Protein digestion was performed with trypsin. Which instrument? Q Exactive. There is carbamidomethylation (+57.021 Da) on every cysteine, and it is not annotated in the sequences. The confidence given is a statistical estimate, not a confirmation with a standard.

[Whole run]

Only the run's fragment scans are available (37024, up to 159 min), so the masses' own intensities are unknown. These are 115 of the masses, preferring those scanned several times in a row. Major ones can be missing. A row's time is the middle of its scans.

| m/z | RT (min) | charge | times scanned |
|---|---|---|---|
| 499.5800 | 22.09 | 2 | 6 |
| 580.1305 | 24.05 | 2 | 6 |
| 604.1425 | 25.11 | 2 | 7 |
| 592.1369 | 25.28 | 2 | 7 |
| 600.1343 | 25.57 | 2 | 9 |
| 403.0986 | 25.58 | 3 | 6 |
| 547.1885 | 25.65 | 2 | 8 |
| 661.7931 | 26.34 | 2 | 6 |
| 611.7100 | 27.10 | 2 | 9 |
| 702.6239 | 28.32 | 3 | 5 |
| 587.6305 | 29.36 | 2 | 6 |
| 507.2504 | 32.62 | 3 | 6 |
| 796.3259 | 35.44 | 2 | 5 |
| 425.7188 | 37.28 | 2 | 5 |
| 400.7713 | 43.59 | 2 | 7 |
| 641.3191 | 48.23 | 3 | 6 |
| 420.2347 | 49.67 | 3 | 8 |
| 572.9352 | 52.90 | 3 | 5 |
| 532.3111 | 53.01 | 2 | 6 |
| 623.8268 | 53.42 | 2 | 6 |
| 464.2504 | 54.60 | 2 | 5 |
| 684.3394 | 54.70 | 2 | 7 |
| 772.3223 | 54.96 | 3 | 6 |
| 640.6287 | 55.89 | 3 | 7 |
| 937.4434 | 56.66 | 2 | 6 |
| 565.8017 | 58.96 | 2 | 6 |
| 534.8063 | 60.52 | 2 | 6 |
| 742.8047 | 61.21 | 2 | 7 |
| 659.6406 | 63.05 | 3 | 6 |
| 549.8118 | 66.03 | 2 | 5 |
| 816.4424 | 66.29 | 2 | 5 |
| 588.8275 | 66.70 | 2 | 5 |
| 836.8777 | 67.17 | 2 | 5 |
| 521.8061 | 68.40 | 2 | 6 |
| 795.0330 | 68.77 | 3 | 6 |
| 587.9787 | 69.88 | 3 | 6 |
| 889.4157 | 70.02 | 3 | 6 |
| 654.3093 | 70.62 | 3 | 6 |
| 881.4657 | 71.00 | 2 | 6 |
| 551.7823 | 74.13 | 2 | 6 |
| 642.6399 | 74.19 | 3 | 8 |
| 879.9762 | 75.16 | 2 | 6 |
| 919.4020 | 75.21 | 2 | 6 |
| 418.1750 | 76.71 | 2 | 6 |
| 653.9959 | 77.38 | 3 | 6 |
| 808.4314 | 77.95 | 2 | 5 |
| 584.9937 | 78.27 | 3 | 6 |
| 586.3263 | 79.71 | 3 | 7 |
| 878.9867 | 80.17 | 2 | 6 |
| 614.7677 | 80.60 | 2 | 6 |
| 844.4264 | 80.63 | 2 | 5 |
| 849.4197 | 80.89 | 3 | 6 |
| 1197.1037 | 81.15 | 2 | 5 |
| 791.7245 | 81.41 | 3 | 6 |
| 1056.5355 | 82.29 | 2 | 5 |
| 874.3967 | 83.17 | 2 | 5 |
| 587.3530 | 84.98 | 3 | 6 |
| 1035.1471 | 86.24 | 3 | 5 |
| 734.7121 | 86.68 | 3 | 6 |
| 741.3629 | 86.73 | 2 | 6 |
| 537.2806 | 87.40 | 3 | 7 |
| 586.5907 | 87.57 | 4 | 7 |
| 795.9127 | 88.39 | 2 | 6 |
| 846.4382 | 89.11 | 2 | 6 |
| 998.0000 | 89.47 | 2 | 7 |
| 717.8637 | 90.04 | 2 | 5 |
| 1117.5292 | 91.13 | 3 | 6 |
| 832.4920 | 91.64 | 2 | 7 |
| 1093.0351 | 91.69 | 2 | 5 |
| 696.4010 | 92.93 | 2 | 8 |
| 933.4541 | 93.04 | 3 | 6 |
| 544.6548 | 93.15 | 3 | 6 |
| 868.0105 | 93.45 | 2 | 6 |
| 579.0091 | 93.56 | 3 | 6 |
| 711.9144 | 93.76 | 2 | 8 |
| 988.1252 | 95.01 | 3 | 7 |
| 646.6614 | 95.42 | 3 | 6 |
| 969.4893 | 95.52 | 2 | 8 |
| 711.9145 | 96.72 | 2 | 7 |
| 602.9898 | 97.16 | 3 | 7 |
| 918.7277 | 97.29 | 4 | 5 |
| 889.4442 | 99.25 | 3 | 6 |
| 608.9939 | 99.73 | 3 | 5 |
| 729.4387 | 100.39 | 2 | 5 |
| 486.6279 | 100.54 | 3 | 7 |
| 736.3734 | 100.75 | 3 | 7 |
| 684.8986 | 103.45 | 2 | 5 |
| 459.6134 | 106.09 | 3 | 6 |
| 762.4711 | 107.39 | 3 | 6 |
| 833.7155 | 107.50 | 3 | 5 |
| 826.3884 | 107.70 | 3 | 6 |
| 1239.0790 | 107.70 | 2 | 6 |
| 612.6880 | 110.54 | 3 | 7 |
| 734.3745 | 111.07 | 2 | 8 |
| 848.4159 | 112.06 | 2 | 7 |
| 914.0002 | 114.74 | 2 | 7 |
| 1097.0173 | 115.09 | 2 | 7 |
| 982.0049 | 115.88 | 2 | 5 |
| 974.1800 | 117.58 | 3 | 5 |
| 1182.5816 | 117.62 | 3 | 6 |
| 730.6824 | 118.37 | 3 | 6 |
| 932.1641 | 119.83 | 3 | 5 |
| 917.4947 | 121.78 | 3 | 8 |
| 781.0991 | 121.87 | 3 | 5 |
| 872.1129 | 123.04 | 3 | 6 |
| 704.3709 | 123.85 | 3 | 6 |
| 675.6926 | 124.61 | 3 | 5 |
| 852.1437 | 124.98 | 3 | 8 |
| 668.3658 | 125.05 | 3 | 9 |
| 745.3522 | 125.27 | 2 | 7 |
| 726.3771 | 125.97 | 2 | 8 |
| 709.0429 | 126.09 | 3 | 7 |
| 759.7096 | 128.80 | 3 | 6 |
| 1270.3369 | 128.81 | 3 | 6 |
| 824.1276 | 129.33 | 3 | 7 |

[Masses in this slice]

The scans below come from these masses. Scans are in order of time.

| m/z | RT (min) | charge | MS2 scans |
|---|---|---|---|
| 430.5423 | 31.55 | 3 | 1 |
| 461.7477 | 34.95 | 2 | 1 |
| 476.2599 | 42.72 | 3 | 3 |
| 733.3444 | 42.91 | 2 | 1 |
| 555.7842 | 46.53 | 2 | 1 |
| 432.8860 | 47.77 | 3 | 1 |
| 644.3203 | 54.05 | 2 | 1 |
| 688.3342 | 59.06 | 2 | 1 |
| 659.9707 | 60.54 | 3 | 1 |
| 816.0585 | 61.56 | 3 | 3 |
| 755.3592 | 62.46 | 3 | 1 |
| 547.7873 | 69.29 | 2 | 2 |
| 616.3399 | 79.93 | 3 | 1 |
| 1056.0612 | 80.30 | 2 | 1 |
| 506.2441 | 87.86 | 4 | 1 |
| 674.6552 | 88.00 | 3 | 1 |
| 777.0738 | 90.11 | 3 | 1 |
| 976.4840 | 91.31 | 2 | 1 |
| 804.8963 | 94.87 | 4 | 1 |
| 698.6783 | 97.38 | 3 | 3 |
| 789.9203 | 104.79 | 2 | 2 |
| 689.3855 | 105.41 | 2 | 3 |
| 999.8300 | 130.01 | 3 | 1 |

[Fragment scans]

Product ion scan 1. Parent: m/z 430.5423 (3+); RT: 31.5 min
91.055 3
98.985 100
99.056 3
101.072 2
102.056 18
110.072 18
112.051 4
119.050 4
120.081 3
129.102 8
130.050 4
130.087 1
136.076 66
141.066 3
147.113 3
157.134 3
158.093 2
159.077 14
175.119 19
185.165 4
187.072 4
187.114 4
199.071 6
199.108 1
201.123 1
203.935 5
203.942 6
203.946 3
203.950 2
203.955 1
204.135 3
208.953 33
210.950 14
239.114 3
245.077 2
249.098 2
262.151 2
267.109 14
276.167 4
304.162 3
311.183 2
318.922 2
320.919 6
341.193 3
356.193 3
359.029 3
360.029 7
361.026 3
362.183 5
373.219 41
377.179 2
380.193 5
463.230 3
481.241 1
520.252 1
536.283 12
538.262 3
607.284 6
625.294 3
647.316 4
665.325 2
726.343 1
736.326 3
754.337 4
Call: HELTGSEYPTR, 99%
Peak labels: Imm-E (102.056); Imm-H (110.072); Imm-Y (136.076); int. TG-H2O (141.066); y(1)-NH3+ (158.093); int. TG (159.077); y(1)+ (175.119); y(3)++ (187.114); int. PT (199.108); a(2)+ (239.114); b(2)-H2O+ (249.098); b(2)+ (267.109); y(2)+ (276.167); y(3)-NH3+ (356.193); b(3)-H2O+ (362.183); y(3)+ (373.219); b(3)+ (380.193); b(4)-H2O+ (463.230); b(4)+ (481.241); b(5)-H2O+ (520.252); y(4)+ (536.283); b(5)+ (538.262); b(6)-H2O+ (607.284); b(6)+ (625.294); y(5)-H2O+ (647.316); y(5)+ (665.325); a(7)+ (726.343); b(7)-H2O+ (736.326); b(7)+ (754.337)

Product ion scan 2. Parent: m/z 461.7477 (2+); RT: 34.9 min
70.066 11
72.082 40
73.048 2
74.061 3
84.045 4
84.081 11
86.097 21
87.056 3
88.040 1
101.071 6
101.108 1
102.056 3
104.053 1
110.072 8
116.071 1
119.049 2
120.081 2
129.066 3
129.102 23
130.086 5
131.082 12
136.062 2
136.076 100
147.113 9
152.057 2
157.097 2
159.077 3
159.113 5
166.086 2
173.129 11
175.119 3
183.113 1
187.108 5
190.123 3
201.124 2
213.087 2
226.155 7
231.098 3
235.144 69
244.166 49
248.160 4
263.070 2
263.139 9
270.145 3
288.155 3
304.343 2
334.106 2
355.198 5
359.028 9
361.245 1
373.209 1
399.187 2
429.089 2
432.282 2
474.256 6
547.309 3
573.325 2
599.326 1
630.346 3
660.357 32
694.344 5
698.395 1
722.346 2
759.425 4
Call: YVSVTEPK, 99%
Peak labels: Imm-P (70.066); Imm-V (72.082); Imm-T (74.061); Imm-E-H2O (84.045); Imm-K-NH3 (84.081); Imm-K (101.108); Imm-E (102.056); y(1)-H2O+ (129.102); y(1)-NH3+ (130.086); Imm-Y (136.076); y(1)+ (147.113); int. VS-CO (159.113); int. VT-CO (173.129); int. VT-H2O (183.113); int. VS (187.108); int. VT (201.124); int. TE-H2O (213.087); y(2)-H2O+ (226.155); int. TE (231.098); a(2)+ (235.144); y(2)+ (244.166); b(2)+ (263.139); int. SVT-H2O (270.145); int. SVT (288.155); y(3)-H2O+ (355.198); y(3)+ (373.209); y(4)+ (474.256); y(5)+ (573.325); y(6)+ (660.357); y(7)+ (759.425)

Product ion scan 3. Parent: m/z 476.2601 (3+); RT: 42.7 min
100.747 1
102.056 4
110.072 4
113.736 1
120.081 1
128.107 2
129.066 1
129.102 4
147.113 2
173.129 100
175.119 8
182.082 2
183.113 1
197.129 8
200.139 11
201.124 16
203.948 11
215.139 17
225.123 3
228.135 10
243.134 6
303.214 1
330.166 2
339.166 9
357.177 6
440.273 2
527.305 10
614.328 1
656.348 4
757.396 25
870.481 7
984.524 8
Call: SLEINITESHKR, 99%
Peak labels: Imm-E (102.056); Imm-H (110.072); a(2)+ (173.129); y(1)+ (175.119); b(2)-H2O+ (183.113); int. IT-H2O (197.129); int. IN-CO (200.139); b(2)+ (201.124); int. IT (215.139); int. LE-H2O (225.123); int. IN (228.135); int. LE (243.134); y(2)+ (303.214); b(3)+ (330.166); int. EIN-H2O (339.166); int. EIN (357.177); y(3)+ (440.273); y(4)+ (527.305); y(5)+ (656.348); y(6)+ (757.396); y(7)+ (870.481); y(8)+ (984.524)

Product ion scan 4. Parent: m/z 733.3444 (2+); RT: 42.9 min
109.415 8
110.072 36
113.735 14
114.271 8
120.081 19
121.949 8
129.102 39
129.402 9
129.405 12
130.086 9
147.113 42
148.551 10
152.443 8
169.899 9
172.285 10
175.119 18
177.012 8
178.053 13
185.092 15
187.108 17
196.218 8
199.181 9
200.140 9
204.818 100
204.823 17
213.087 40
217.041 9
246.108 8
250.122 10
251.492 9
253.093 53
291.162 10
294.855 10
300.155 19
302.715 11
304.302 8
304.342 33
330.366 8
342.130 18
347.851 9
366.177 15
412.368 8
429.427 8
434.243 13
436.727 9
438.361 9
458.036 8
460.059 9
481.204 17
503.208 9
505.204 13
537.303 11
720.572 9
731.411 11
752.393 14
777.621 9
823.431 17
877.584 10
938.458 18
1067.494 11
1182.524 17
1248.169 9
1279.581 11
Call: VSPDEDASQGSFVK, 99%
Peak labels: Imm-F (120.081); y(1)-H2O+ (129.102); y(1)-NH3+ (130.086); y(1)+ (147.113); b(2)+ (187.108); y(5)+ (537.303); y(7)+ (752.393); y(8)+ (823.431); y(9)+ (938.458); y(10)+ (1067.494); y(11)+ (1182.524); y(12)+ (1279.581)

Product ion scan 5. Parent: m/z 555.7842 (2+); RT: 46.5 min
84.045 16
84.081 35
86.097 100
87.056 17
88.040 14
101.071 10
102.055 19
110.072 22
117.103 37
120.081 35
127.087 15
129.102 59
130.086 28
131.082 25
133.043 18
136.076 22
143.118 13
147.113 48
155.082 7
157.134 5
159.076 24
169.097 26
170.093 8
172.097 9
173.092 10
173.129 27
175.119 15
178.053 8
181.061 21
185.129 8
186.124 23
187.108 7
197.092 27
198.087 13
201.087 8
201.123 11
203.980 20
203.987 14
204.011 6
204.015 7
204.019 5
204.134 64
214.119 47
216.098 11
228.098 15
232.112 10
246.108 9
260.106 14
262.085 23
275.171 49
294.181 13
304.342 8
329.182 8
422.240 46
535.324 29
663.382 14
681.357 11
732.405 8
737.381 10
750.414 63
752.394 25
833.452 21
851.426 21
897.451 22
Call: VNM(+15.99)SQLFAGK, 99%
Peak labels: Imm-Q-NH3 (84.045); Imm-K-NH3 (84.081); Imm-L/I (86.097); Imm-N (87.056); Imm-Q (101.071); Imm-F (120.081); y(1)-H2O+ (129.102); y(1)-NH3+ (130.086); y(1)+ (147.113); a(2)+ (186.124); y(2)-NH3+ (187.108); b(2)-NH3+ (197.092); int. SQ-H2O (198.087); y(2)+ (204.134); b(2)+ (214.119); int. SQ (216.098); int. NM(+15.99) (262.085); y(3)+ (275.171); int. SQL (329.182); y(4)+ (422.240); y(5)+ (535.324); y(6)+ (663.382); y(7)-H2O+ (732.405); y(7)+ (750.414); y(8)-CH4SO+ (833.452); y(8)+ (897.451)

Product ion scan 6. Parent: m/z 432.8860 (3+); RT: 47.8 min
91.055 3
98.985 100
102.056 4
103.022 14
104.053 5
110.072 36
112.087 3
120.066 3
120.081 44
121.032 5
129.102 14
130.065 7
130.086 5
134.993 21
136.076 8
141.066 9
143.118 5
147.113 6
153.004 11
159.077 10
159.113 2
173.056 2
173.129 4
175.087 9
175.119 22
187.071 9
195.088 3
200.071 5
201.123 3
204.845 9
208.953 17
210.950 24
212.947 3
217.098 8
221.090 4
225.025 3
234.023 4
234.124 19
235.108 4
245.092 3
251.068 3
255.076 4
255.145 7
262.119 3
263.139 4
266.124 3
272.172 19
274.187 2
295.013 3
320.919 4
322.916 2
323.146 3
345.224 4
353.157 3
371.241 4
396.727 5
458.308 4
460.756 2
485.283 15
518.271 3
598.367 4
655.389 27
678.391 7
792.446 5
Call: NFDGAHGINVPR, 99%
Peak labels: Imm-H (110.072); Imm-R-NH3 (112.087); Imm-F (120.081); y(1)+ (175.119); a(2)+ (234.124); b(2)-NH3+ (245.092); y(2)-NH3+ (255.145); b(2)+ (262.119); int. GAH (266.124); y(2)+ (272.172); int. GAHG (323.146); y(3)+ (371.241); y(7)++ (396.727); y(9)++ (460.756); y(4)+ (485.283); y(10)++ (518.271); y(5)+ (598.367); y(6)+ (655.389); y(7)+ (792.446)

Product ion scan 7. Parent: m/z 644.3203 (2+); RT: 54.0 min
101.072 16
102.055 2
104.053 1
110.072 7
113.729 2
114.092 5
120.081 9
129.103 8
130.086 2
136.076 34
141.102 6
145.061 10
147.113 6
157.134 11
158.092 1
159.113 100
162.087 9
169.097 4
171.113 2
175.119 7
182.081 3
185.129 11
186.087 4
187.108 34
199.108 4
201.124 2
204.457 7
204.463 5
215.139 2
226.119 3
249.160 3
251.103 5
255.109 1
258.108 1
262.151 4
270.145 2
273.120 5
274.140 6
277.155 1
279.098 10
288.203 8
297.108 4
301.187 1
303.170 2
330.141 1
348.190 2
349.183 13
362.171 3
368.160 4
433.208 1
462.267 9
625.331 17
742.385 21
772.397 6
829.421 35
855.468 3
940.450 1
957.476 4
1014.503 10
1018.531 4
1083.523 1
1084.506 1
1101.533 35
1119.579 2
Call: SVSGQGFYLSSR, 99%
Peak labels: Imm-Q (101.072); Imm-F (120.081); Imm-Y (136.076); int. SG (145.061); y(1)-NH3+ (158.092); a(2)+ (159.113); b(2)-H2O+ (169.097); y(1)+ (175.119); int. GQ (186.087); b(2)+ (187.108); int. LS (201.124); int. YL-CO (249.160); int. SGQ-H2O (255.109); y(2)+ (262.151); int. SGQ (273.120); b(3)+ (274.140); int. YL (277.155); int. SGQG (330.141); y(3)+ (349.183); int. GFY (368.160); y(4)+ (462.267); y(5)+ (625.331); y(6)+ (772.397); y(7)+ (829.421); y(8)-NH3+ (940.450); y(8)+ (957.476); y(9)+ (1014.503); y(10)-H2O+ (1083.523); y(10)-NH3+ (1084.506); y(10)+ (1101.533)

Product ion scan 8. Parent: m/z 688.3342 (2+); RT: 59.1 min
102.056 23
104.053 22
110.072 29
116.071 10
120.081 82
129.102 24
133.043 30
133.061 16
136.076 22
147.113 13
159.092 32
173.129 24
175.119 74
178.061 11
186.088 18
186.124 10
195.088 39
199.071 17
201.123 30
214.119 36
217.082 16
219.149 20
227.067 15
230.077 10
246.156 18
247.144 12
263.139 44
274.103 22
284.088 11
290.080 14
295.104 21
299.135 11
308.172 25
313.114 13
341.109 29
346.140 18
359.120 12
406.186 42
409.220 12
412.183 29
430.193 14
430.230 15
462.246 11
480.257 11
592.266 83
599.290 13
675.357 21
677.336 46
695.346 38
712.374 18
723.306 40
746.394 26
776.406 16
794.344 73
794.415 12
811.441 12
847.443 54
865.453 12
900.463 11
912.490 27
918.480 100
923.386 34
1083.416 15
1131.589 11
Call: EDGGVATASWNIR, 99%
Peak labels: a(1)+ (102.056); Imm-W (159.092); y(1)+ (175.119); int. GGV (214.119); a(2)+ (217.082); b(2)-H2O+ (227.067); int. DGG (230.077); a(3)+ (274.103); b(3)-H2O+ (284.088); b(4)-H2O+ (341.109); b(4)+ (359.120); y(5)+ (675.357); y(6)+ (746.394); y(7)+ (847.443); y(8)-H2O+ (900.463); y(8)+ (918.480); y(11)+ (1131.589)

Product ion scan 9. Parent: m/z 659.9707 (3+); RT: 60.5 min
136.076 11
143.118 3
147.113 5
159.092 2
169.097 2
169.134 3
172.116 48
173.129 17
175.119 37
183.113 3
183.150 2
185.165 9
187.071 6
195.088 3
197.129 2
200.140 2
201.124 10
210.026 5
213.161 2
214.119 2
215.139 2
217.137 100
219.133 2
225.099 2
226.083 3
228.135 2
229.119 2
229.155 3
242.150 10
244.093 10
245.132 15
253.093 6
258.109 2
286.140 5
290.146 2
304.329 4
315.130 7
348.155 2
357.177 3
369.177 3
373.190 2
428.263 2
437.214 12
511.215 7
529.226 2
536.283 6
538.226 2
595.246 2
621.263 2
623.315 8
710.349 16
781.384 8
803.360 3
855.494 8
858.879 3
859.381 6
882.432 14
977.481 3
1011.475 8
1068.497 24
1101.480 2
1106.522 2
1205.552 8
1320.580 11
Call: MLQDAVDHGETASSVFDR, 99%
Peak labels: y(1)+ (175.119); int. DA (187.071); int. HG (195.088); a(2)+ (217.137); int. DH-CO (225.099); int. LQ (242.150); int. QD (244.093); b(2)+ (245.132); int. DH (253.093); int. DAV (286.140); y(2)+ (290.146); int. QDA (315.130); int. LQD (357.177); b(3)+ (373.190); y(3)+ (437.214); y(4)+ (536.283); y(5)+ (623.315); y(6)+ (710.349); y(7)+ (781.384); y(15)++ (803.360); y(16)-NH3++ (858.879); y(8)+ (882.432); y(9)+ (1011.475); y(10)+ (1068.497); y(11)+ (1205.552); y(12)+ (1320.580)

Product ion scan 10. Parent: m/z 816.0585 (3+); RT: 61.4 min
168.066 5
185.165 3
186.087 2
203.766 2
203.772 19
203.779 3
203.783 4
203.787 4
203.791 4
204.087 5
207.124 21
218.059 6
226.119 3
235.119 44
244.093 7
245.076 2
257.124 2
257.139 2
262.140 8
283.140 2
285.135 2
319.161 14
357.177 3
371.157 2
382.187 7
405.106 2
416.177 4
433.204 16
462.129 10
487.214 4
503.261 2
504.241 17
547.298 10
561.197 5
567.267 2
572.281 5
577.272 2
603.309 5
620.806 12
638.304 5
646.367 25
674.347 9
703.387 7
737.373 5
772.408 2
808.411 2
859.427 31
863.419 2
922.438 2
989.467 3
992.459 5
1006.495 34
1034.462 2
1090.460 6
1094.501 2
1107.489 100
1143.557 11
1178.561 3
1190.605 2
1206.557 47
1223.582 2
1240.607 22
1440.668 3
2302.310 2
Call: none found

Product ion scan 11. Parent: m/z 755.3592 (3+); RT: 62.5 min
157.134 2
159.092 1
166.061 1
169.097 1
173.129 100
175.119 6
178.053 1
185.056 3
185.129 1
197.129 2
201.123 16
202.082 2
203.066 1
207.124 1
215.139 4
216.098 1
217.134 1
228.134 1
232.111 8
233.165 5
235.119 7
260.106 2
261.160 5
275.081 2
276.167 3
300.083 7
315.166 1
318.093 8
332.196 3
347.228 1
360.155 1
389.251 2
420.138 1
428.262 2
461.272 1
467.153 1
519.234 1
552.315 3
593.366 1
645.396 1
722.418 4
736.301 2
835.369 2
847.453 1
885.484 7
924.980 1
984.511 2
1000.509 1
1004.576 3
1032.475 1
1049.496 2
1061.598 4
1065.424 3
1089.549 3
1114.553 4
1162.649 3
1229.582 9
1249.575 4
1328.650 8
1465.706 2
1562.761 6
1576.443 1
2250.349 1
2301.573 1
Call: SIGGGTDNPHVDNDYGIYITR, 99%
Peak labels: a(2)+ (173.129); y(1)+ (175.119); int. IT-H2O (197.129); b(2)+ (201.123); int. PH-CO (207.124); int. IT (215.139); int. GGT (216.098); int. IGG (228.134); int. PH (235.119); y(2)+ (276.167); b(4)+ (315.166); y(3)+ (389.251); y(4)+ (552.315); y(6)+ (722.418); y(7)+ (885.484); y(8)+ (1000.509); y(19)++ (1032.475); y(9)+ (1114.553); y(10)+ (1229.582); y(11)+ (1328.650); y(12)+ (1465.706); y(13)+ (1562.761)

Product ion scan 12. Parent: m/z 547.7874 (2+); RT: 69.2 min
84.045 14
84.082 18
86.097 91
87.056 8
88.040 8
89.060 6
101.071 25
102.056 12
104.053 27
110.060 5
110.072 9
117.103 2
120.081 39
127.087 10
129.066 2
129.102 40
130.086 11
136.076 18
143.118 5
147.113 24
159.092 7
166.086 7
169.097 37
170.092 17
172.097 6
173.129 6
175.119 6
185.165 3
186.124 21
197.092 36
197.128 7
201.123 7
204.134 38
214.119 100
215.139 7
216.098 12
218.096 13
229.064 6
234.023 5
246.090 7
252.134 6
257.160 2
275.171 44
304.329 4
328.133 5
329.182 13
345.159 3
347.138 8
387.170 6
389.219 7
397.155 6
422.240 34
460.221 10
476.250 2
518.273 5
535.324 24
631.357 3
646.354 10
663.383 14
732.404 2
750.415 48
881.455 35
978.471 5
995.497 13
Compared with scan 5, the neutral mass is about 15.99 Da lighter. Shared peaks include that scan's b(2)+, y(1)+, y(2)+, y(3)+, y(4)+, y(5)+, y(6)+ and y(7)+. Shifted by that mass: scan 5's y(8)+ to 881.455.
Call: VNMSQLFAGK, 99%
Peak labels: Imm-Q-NH3 (84.045); Imm-K-NH3 (84.082); Imm-L/I (86.097); Imm-N (87.056); Imm-Q (101.071); Imm-M (104.053); Imm-F (120.081); int. AG (129.066); y(1)-H2O+ (129.102); y(1)-NH3+ (130.086); y(1)+ (147.113); a(2)+ (186.124); b(2)-NH3+ (197.092); y(2)+ (204.134); b(2)+ (214.119); int. SQ (216.098); int. NM-CO (218.096); int. NM (246.090); y(3)-H2O+ (257.160); y(3)+ (275.171); b(3)-NH3+ (328.133); int. SQL (329.182); b(3)+ (345.159); int. MSQ (347.138); int. QLF (389.219); y(4)+ (422.240); int. MSQL (460.221); int. SQLF (476.250); y(5)+ (535.324); y(6)-NH3+ (646.354); y(6)+ (663.383); y(7)-H2O+ (732.404); y(7)+ (750.415); y(8)+ (881.455); y(9)-NH3+ (978.471); y(9)+ (995.497)

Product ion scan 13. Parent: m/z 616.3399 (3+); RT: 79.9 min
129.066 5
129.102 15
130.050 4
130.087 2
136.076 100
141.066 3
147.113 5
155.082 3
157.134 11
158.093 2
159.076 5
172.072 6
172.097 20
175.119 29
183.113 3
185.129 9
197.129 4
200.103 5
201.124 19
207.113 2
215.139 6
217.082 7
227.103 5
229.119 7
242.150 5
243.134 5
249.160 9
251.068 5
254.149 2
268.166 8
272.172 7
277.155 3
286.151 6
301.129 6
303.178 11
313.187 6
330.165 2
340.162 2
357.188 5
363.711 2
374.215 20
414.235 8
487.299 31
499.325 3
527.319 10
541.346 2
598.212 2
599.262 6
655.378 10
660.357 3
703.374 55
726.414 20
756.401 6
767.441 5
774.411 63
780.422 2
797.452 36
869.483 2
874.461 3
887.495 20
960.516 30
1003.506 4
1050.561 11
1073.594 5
Call: KADVIQAAYLASELAQR, 99%
Peak labels: Imm-Y (136.076); int. AS-H2O (141.066); int. LA-CO (157.134); y(1)-NH3+ (158.093); int. AS (159.076); y(1)+ (175.119); b(2)-NH3+ (183.113); int. LA (185.129); int. QA (200.103); int. EL-CO (215.139); int. SE (217.082); int. IQ (242.150); int. EL (243.134); int. YL-CO (249.160); int. YL (277.155); y(2)-NH3+ (286.151); y(2)+ (303.178); int. IQA (313.187); int. SEL (330.165); y(3)-NH3+ (357.188); b(7)++ (363.711); y(3)+ (374.215); b(4)+ (414.235); y(4)+ (487.299); a(5)+ (499.325); b(5)+ (527.319); b(6)+ (655.378); y(6)+ (703.374); b(7)+ (726.414); y(7)-H2O+ (756.401); y(7)+ (774.411); b(8)-NH3+ (780.422); b(8)+ (797.452); y(8)-H2O+ (869.483); y(8)+ (887.495); b(9)+ (960.516); y(9)+ (1050.561); b(10)+ (1073.594)

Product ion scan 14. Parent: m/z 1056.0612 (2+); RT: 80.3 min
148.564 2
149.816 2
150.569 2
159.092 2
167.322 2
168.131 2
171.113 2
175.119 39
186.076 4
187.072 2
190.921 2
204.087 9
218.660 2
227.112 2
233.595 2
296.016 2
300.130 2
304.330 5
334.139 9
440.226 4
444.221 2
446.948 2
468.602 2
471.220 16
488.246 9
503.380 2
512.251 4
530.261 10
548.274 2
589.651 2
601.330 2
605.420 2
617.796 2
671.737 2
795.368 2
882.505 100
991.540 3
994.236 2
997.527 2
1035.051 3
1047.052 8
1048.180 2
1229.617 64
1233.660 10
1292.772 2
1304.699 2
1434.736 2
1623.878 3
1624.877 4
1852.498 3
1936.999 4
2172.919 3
Call: EGFLTIEAPRDPALLPSQ(+0.98)R, 98%
Peak labels: y(1)+ (175.119); b(2)+ (187.072); b(3)+ (334.139); int. APRD (440.226); y(4)-NH3+ (471.220); y(4)+ (488.246); b(5)-H2O+ (530.261); b(5)+ (548.274); y(5)+ (601.330); y(8)+ (882.505); y(18)++ (991.540); y(9)+ (997.527); prec-H2O++ (1047.052); b(11)+ (1229.617); y(11)-NH3+ (1233.660); y(12)-NH3+ (1304.699); b(15)+ (1623.878); b(15)+ 13C (1624.877); b(18)+ (1936.999)

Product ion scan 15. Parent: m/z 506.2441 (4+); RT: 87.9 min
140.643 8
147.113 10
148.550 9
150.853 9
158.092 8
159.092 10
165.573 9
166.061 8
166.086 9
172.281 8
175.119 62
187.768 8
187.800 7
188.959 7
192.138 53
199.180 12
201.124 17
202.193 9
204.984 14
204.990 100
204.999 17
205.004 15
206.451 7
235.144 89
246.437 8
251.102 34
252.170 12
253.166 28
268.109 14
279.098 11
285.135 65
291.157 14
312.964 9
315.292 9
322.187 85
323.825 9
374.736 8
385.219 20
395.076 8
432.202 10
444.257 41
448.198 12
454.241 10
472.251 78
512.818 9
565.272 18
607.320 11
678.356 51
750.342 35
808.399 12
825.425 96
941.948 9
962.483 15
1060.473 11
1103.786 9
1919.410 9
Call: LRDSYDYFHFLNEFR, 99%
Peak labels: y(1)-NH3+ (158.092); y(1)+ (175.119); int. SY (251.102); b(2)-NH3+ (253.166); int. YD (279.098); int. FH (285.135); y(2)+ (322.187); b(3)+ (385.219); int. FHF (432.202); a(4)+ (444.257); b(7)-H2O++ (448.198); b(4)-H2O+ (454.241); b(4)+ (472.251); y(4)+ (565.272); y(5)+ (678.356); b(6)+ (750.342); y(6)-NH3+ (808.399); y(6)+ (825.425); y(7)+ (962.483); b(8)+ (1060.473)

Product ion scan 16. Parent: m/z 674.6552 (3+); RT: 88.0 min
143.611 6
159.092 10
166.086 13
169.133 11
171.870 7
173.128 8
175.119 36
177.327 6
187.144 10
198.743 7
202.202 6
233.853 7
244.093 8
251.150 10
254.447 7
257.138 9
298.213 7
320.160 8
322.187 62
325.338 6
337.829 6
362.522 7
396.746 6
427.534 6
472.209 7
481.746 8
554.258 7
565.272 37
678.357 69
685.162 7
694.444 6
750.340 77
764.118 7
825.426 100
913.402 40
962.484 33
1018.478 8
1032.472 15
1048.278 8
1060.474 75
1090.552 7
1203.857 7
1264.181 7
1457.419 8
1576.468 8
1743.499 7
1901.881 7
Same neutral mass as scan 15, at another charge and at about the same time. The peaks in common include scan 15's b(6)+, b(8)+, y(1)+, y(2)+, y(4)+, y(5)+, y(6)+ and y(7)+.
Call: LRDSYDYFHFLNEFR, 99%
Peak labels: y(1)+ (175.119); int. NE (244.093); y(2)+ (322.187); y(7)++ (481.746); y(4)+ (565.272); y(5)+ (678.357); b(6)+ (750.340); y(6)+ (825.426); b(7)+ (913.402); y(7)+ (962.484); a(8)+ (1032.472); b(8)+ (1060.474)

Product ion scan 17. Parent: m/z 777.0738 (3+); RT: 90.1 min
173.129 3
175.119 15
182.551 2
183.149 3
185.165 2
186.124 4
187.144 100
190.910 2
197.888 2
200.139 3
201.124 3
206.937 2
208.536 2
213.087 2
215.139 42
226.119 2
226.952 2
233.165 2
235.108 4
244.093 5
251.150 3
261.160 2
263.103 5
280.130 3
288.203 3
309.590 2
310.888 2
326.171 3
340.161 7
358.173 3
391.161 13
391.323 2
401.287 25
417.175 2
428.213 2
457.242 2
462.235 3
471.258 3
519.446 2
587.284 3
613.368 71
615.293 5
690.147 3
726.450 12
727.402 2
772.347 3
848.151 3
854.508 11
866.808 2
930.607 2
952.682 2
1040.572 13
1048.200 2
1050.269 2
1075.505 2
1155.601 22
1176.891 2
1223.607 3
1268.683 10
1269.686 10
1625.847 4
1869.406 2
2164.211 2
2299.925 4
Call: TLFDQVGDGKIDGEQIPDLLR, 99%
Peak labels: y(1)+ (175.119); int. GK (186.124); a(2)+ (187.144); int. PD (213.087); b(2)+ (215.139); int. LF-CO (233.165); int. FD-CO (235.108); int. DQ (244.093); int. LF (261.160); int. FD (263.103); y(2)+ (288.203); int. IPD (326.171); int. GDGK (358.173); int. FDQ (391.161); y(3)+ (401.287); int. GEQI (428.213); b(5)-H2O+ (587.284); y(5)+ (613.368); y(6)+ (726.450); y(13)++ (727.402); y(7)+ (854.508); y(9)+ (1040.572); y(10)+ (1155.601); y(11)+ (1268.683); y(11)+ 13C (1269.686); y(15)+ (1625.847)

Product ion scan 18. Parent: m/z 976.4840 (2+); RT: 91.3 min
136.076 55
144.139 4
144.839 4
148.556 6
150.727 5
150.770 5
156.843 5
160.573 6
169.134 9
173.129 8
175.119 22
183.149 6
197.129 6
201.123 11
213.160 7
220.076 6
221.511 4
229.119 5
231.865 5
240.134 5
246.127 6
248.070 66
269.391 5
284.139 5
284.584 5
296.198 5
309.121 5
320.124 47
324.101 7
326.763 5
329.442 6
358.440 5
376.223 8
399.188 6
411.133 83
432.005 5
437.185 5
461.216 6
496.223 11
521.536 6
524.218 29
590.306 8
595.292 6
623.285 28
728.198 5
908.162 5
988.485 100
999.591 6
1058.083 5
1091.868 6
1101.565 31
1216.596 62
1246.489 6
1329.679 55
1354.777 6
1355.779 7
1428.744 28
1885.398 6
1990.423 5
Call: SCYIVIDIPTAEWSAAR, 99%
Peak labels: Imm-Y (136.076); y(1)+ (175.119); int. ID-CO (201.123); int. IV (213.160); a(2)+ (220.076); int. ID (229.119); b(2)+ (248.070); int. CY (324.101); int. YIV (376.223); int. PTAE (399.188); b(3)+ (411.133); int. CYI (437.185); a(4)+ (496.223); b(4)+ (524.218); y(5)+ (590.306); a(5)+ (595.292); b(5)+ (623.285); y(9)+ (988.485); y(10)+ (1101.565); y(11)+ (1216.596); y(12)+ (1329.679); y(13)+ (1428.744)

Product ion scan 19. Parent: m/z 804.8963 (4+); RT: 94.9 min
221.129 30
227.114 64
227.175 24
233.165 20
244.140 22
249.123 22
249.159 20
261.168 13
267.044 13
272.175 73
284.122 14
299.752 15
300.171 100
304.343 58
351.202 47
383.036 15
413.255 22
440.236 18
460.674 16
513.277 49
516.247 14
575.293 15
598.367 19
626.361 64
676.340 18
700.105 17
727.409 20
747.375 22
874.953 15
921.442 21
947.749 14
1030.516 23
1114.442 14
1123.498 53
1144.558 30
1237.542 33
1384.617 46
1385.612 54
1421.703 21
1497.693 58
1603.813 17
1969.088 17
Call: SRPATITSTDNYLWILFNSDSSATSHGFK, 99%
Peak labels: b(2)-NH3+ (227.114); int. IL (227.175); b(2)+ (244.140); int. LW-CO (272.175); int. LW (300.171); y(3)+ (351.202); int. LWI (413.255); b(5)+ (513.277); y(5)+ (575.293); a(6)+ (598.367); b(6)+ (626.361); y(6)+ (676.340); b(7)+ (727.409); y(7)+ (747.375); y(9)+ (921.442); b(10)+ (1030.516); y(11)+ (1123.498); b(11)+ (1144.558); y(12)+ (1237.542); y(13)+ (1384.617); y(13)+ 13C (1385.612); y(14)+ (1497.693)

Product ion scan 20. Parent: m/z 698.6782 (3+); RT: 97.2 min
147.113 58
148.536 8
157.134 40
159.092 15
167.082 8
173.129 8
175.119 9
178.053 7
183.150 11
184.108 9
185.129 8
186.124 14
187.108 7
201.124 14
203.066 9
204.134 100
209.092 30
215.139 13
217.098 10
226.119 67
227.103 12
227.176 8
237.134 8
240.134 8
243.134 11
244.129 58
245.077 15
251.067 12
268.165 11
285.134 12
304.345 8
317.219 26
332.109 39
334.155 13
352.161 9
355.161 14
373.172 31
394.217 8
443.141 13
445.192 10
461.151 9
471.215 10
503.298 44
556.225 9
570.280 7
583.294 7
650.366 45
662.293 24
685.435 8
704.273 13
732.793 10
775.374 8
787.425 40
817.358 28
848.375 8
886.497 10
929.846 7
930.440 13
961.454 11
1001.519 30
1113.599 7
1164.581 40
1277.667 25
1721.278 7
Call: DKESDELLYDVHFWIGK, 99%
Peak labels: y(1)+ (147.113); Imm-W (159.092); y(2)-H2O+ (186.124); y(2)-NH3+ (187.108); int. SD (203.066); y(2)+ (204.134); int. EL-CO (215.139); b(2)-H2O+ (226.119); b(2)-NH3+ (227.103); int. LL (227.176); int. VH (237.134); int. EL (243.134); b(2)+ (244.129); int. DE (245.077); int. HF (285.134); y(3)+ (317.219); int. ESD (332.109); int. FW (334.155); int. DVH (352.161); b(3)-H2O+ (355.161); b(3)+ (373.172); y(6)++ (394.217); int. SDEL (445.192); int. ESDE (461.151); int. HFW (471.215); y(4)+ (503.298); int. VHFW (570.280); y(5)+ (650.366); b(6)+ (704.273); y(6)+ (787.425); b(7)+ (817.358); y(7)+ (886.497); b(8)+ (930.440); y(8)+ (1001.519); y(9)+ (1164.581); y(10)+ (1277.667)

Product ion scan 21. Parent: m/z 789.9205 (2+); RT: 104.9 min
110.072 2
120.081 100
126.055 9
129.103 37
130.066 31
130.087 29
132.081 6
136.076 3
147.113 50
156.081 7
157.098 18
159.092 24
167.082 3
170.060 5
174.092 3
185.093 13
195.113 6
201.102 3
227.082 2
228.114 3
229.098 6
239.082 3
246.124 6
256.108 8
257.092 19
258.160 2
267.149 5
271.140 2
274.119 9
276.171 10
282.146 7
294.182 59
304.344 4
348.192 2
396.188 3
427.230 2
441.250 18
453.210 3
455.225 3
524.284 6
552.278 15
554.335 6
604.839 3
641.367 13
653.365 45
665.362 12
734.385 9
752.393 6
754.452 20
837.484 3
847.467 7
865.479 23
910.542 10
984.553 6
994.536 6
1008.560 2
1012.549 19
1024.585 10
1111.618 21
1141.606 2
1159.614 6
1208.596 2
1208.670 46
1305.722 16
Call: WSPPSNGVISLFFK, 99%
Peak labels: Imm-F (120.081); y(1)-H2O+ (129.103); y(1)-NH3+ (130.087); y(1)+ (147.113); int. GV (157.098); Imm-W (159.092); int. SP-H2O (167.082); int. SP (185.093); int. PP (195.113); a(2)+ (246.124); b(2)-H2O+ (256.108); int. NGV (271.140); b(2)+ (274.119); y(2)-H2O+ (276.171); int. SPP (282.146); y(2)+ (294.182); int. SLF (348.192); int. PPSN (396.188); y(3)+ (441.250); int. PPSNG (453.210); int. PSNGV (455.225); int. PPSNGV (552.278); y(4)+ (554.335); y(11)++ (604.839); y(5)+ (641.367); y(12)++ (653.365); y(6)+ (754.452); y(8)+ (910.542); y(9)+ (1024.585); y(10)+ (1111.618); y(11)+ (1208.670); y(12)+ (1305.722)

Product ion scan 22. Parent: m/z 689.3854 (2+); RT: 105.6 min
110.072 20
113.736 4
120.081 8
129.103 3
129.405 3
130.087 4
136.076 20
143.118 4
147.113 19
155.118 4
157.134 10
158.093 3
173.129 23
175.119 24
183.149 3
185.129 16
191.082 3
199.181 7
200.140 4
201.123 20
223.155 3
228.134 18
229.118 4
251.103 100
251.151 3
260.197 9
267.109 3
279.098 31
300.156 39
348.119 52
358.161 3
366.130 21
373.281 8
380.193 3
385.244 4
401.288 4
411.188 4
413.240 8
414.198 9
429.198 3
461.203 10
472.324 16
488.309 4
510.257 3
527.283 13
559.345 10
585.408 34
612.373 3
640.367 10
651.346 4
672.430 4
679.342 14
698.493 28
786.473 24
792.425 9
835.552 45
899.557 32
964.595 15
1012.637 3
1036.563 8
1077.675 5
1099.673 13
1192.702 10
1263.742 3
Call: DYSILNLADIIK, 99%
Peak labels: y(1)-H2O+ (129.103); y(1)-NH3+ (130.087); Imm-Y (136.076); y(1)+ (147.113); int. LA-CO (157.134); int. SI-CO (173.129); int. LA (185.129); int. LN-CO (200.140); int. SI (201.123); int. LN (228.134); int. DI (229.118); a(2)+ (251.103); y(2)+ (260.197); b(2)+ (279.098); int. LAD (300.156); b(3)-H2O+ (348.119); b(3)+ (366.130); y(3)+ (373.281); int. LADI (413.240); int. NLAD (414.198); b(4)-H2O+ (461.203); y(4)+ (488.309); y(5)+ (559.345); y(6)+ (672.430); y(7)+ (786.473); y(8)+ (899.557); y(9)+ (1012.637); y(10)+ (1099.673)

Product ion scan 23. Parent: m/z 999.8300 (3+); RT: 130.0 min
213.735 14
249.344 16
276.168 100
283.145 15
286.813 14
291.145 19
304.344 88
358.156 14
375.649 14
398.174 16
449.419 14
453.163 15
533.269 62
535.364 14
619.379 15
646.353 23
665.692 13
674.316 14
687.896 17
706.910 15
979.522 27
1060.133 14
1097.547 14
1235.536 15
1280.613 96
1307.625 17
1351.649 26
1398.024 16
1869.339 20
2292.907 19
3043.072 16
Call: not identified

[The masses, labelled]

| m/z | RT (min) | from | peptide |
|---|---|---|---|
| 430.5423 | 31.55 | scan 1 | HELTGSEYPTR |
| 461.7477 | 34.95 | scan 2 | YVSVTEPK |
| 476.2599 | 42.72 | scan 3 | SLEINITESHKR |
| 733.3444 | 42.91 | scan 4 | VSPDEDASQGSFVK |
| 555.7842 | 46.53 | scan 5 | VNM(+15.99)SQLFAGK |
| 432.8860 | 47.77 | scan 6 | NFDGAHGINVPR |
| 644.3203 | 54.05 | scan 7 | SVSGQGFYLSSR |
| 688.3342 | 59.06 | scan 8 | EDGGVATASWNIR |
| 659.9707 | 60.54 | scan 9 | MLQDAVDHGETASSVFDR |
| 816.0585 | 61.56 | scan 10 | not assigned |
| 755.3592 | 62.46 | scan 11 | SIGGGTDNPHVDNDYGIYITR |
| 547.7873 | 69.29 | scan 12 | VNMSQLFAGK |
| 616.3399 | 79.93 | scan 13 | KADVIQAAYLASELAQR |
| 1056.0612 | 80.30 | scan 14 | EGFLTIEAPRDPALLPSQ(+0.98)R |
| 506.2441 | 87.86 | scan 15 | LRDSYDYFHFLNEFR |
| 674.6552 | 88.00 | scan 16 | LRDSYDYFHFLNEFR |
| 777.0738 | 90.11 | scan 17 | TLFDQVGDGKIDGEQIPDLLR |
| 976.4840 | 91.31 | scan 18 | SCYIVIDIPTAEWSAAR |
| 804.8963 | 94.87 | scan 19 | SRPATITSTDNYLWILFNSDSSATSHGFK |
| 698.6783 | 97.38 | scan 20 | DKESDELLYDVHFWIGK |
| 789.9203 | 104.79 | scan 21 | WSPPSNGVISLFFK |
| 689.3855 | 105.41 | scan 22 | DYSILNLADIIK |
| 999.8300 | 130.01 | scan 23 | not assigned |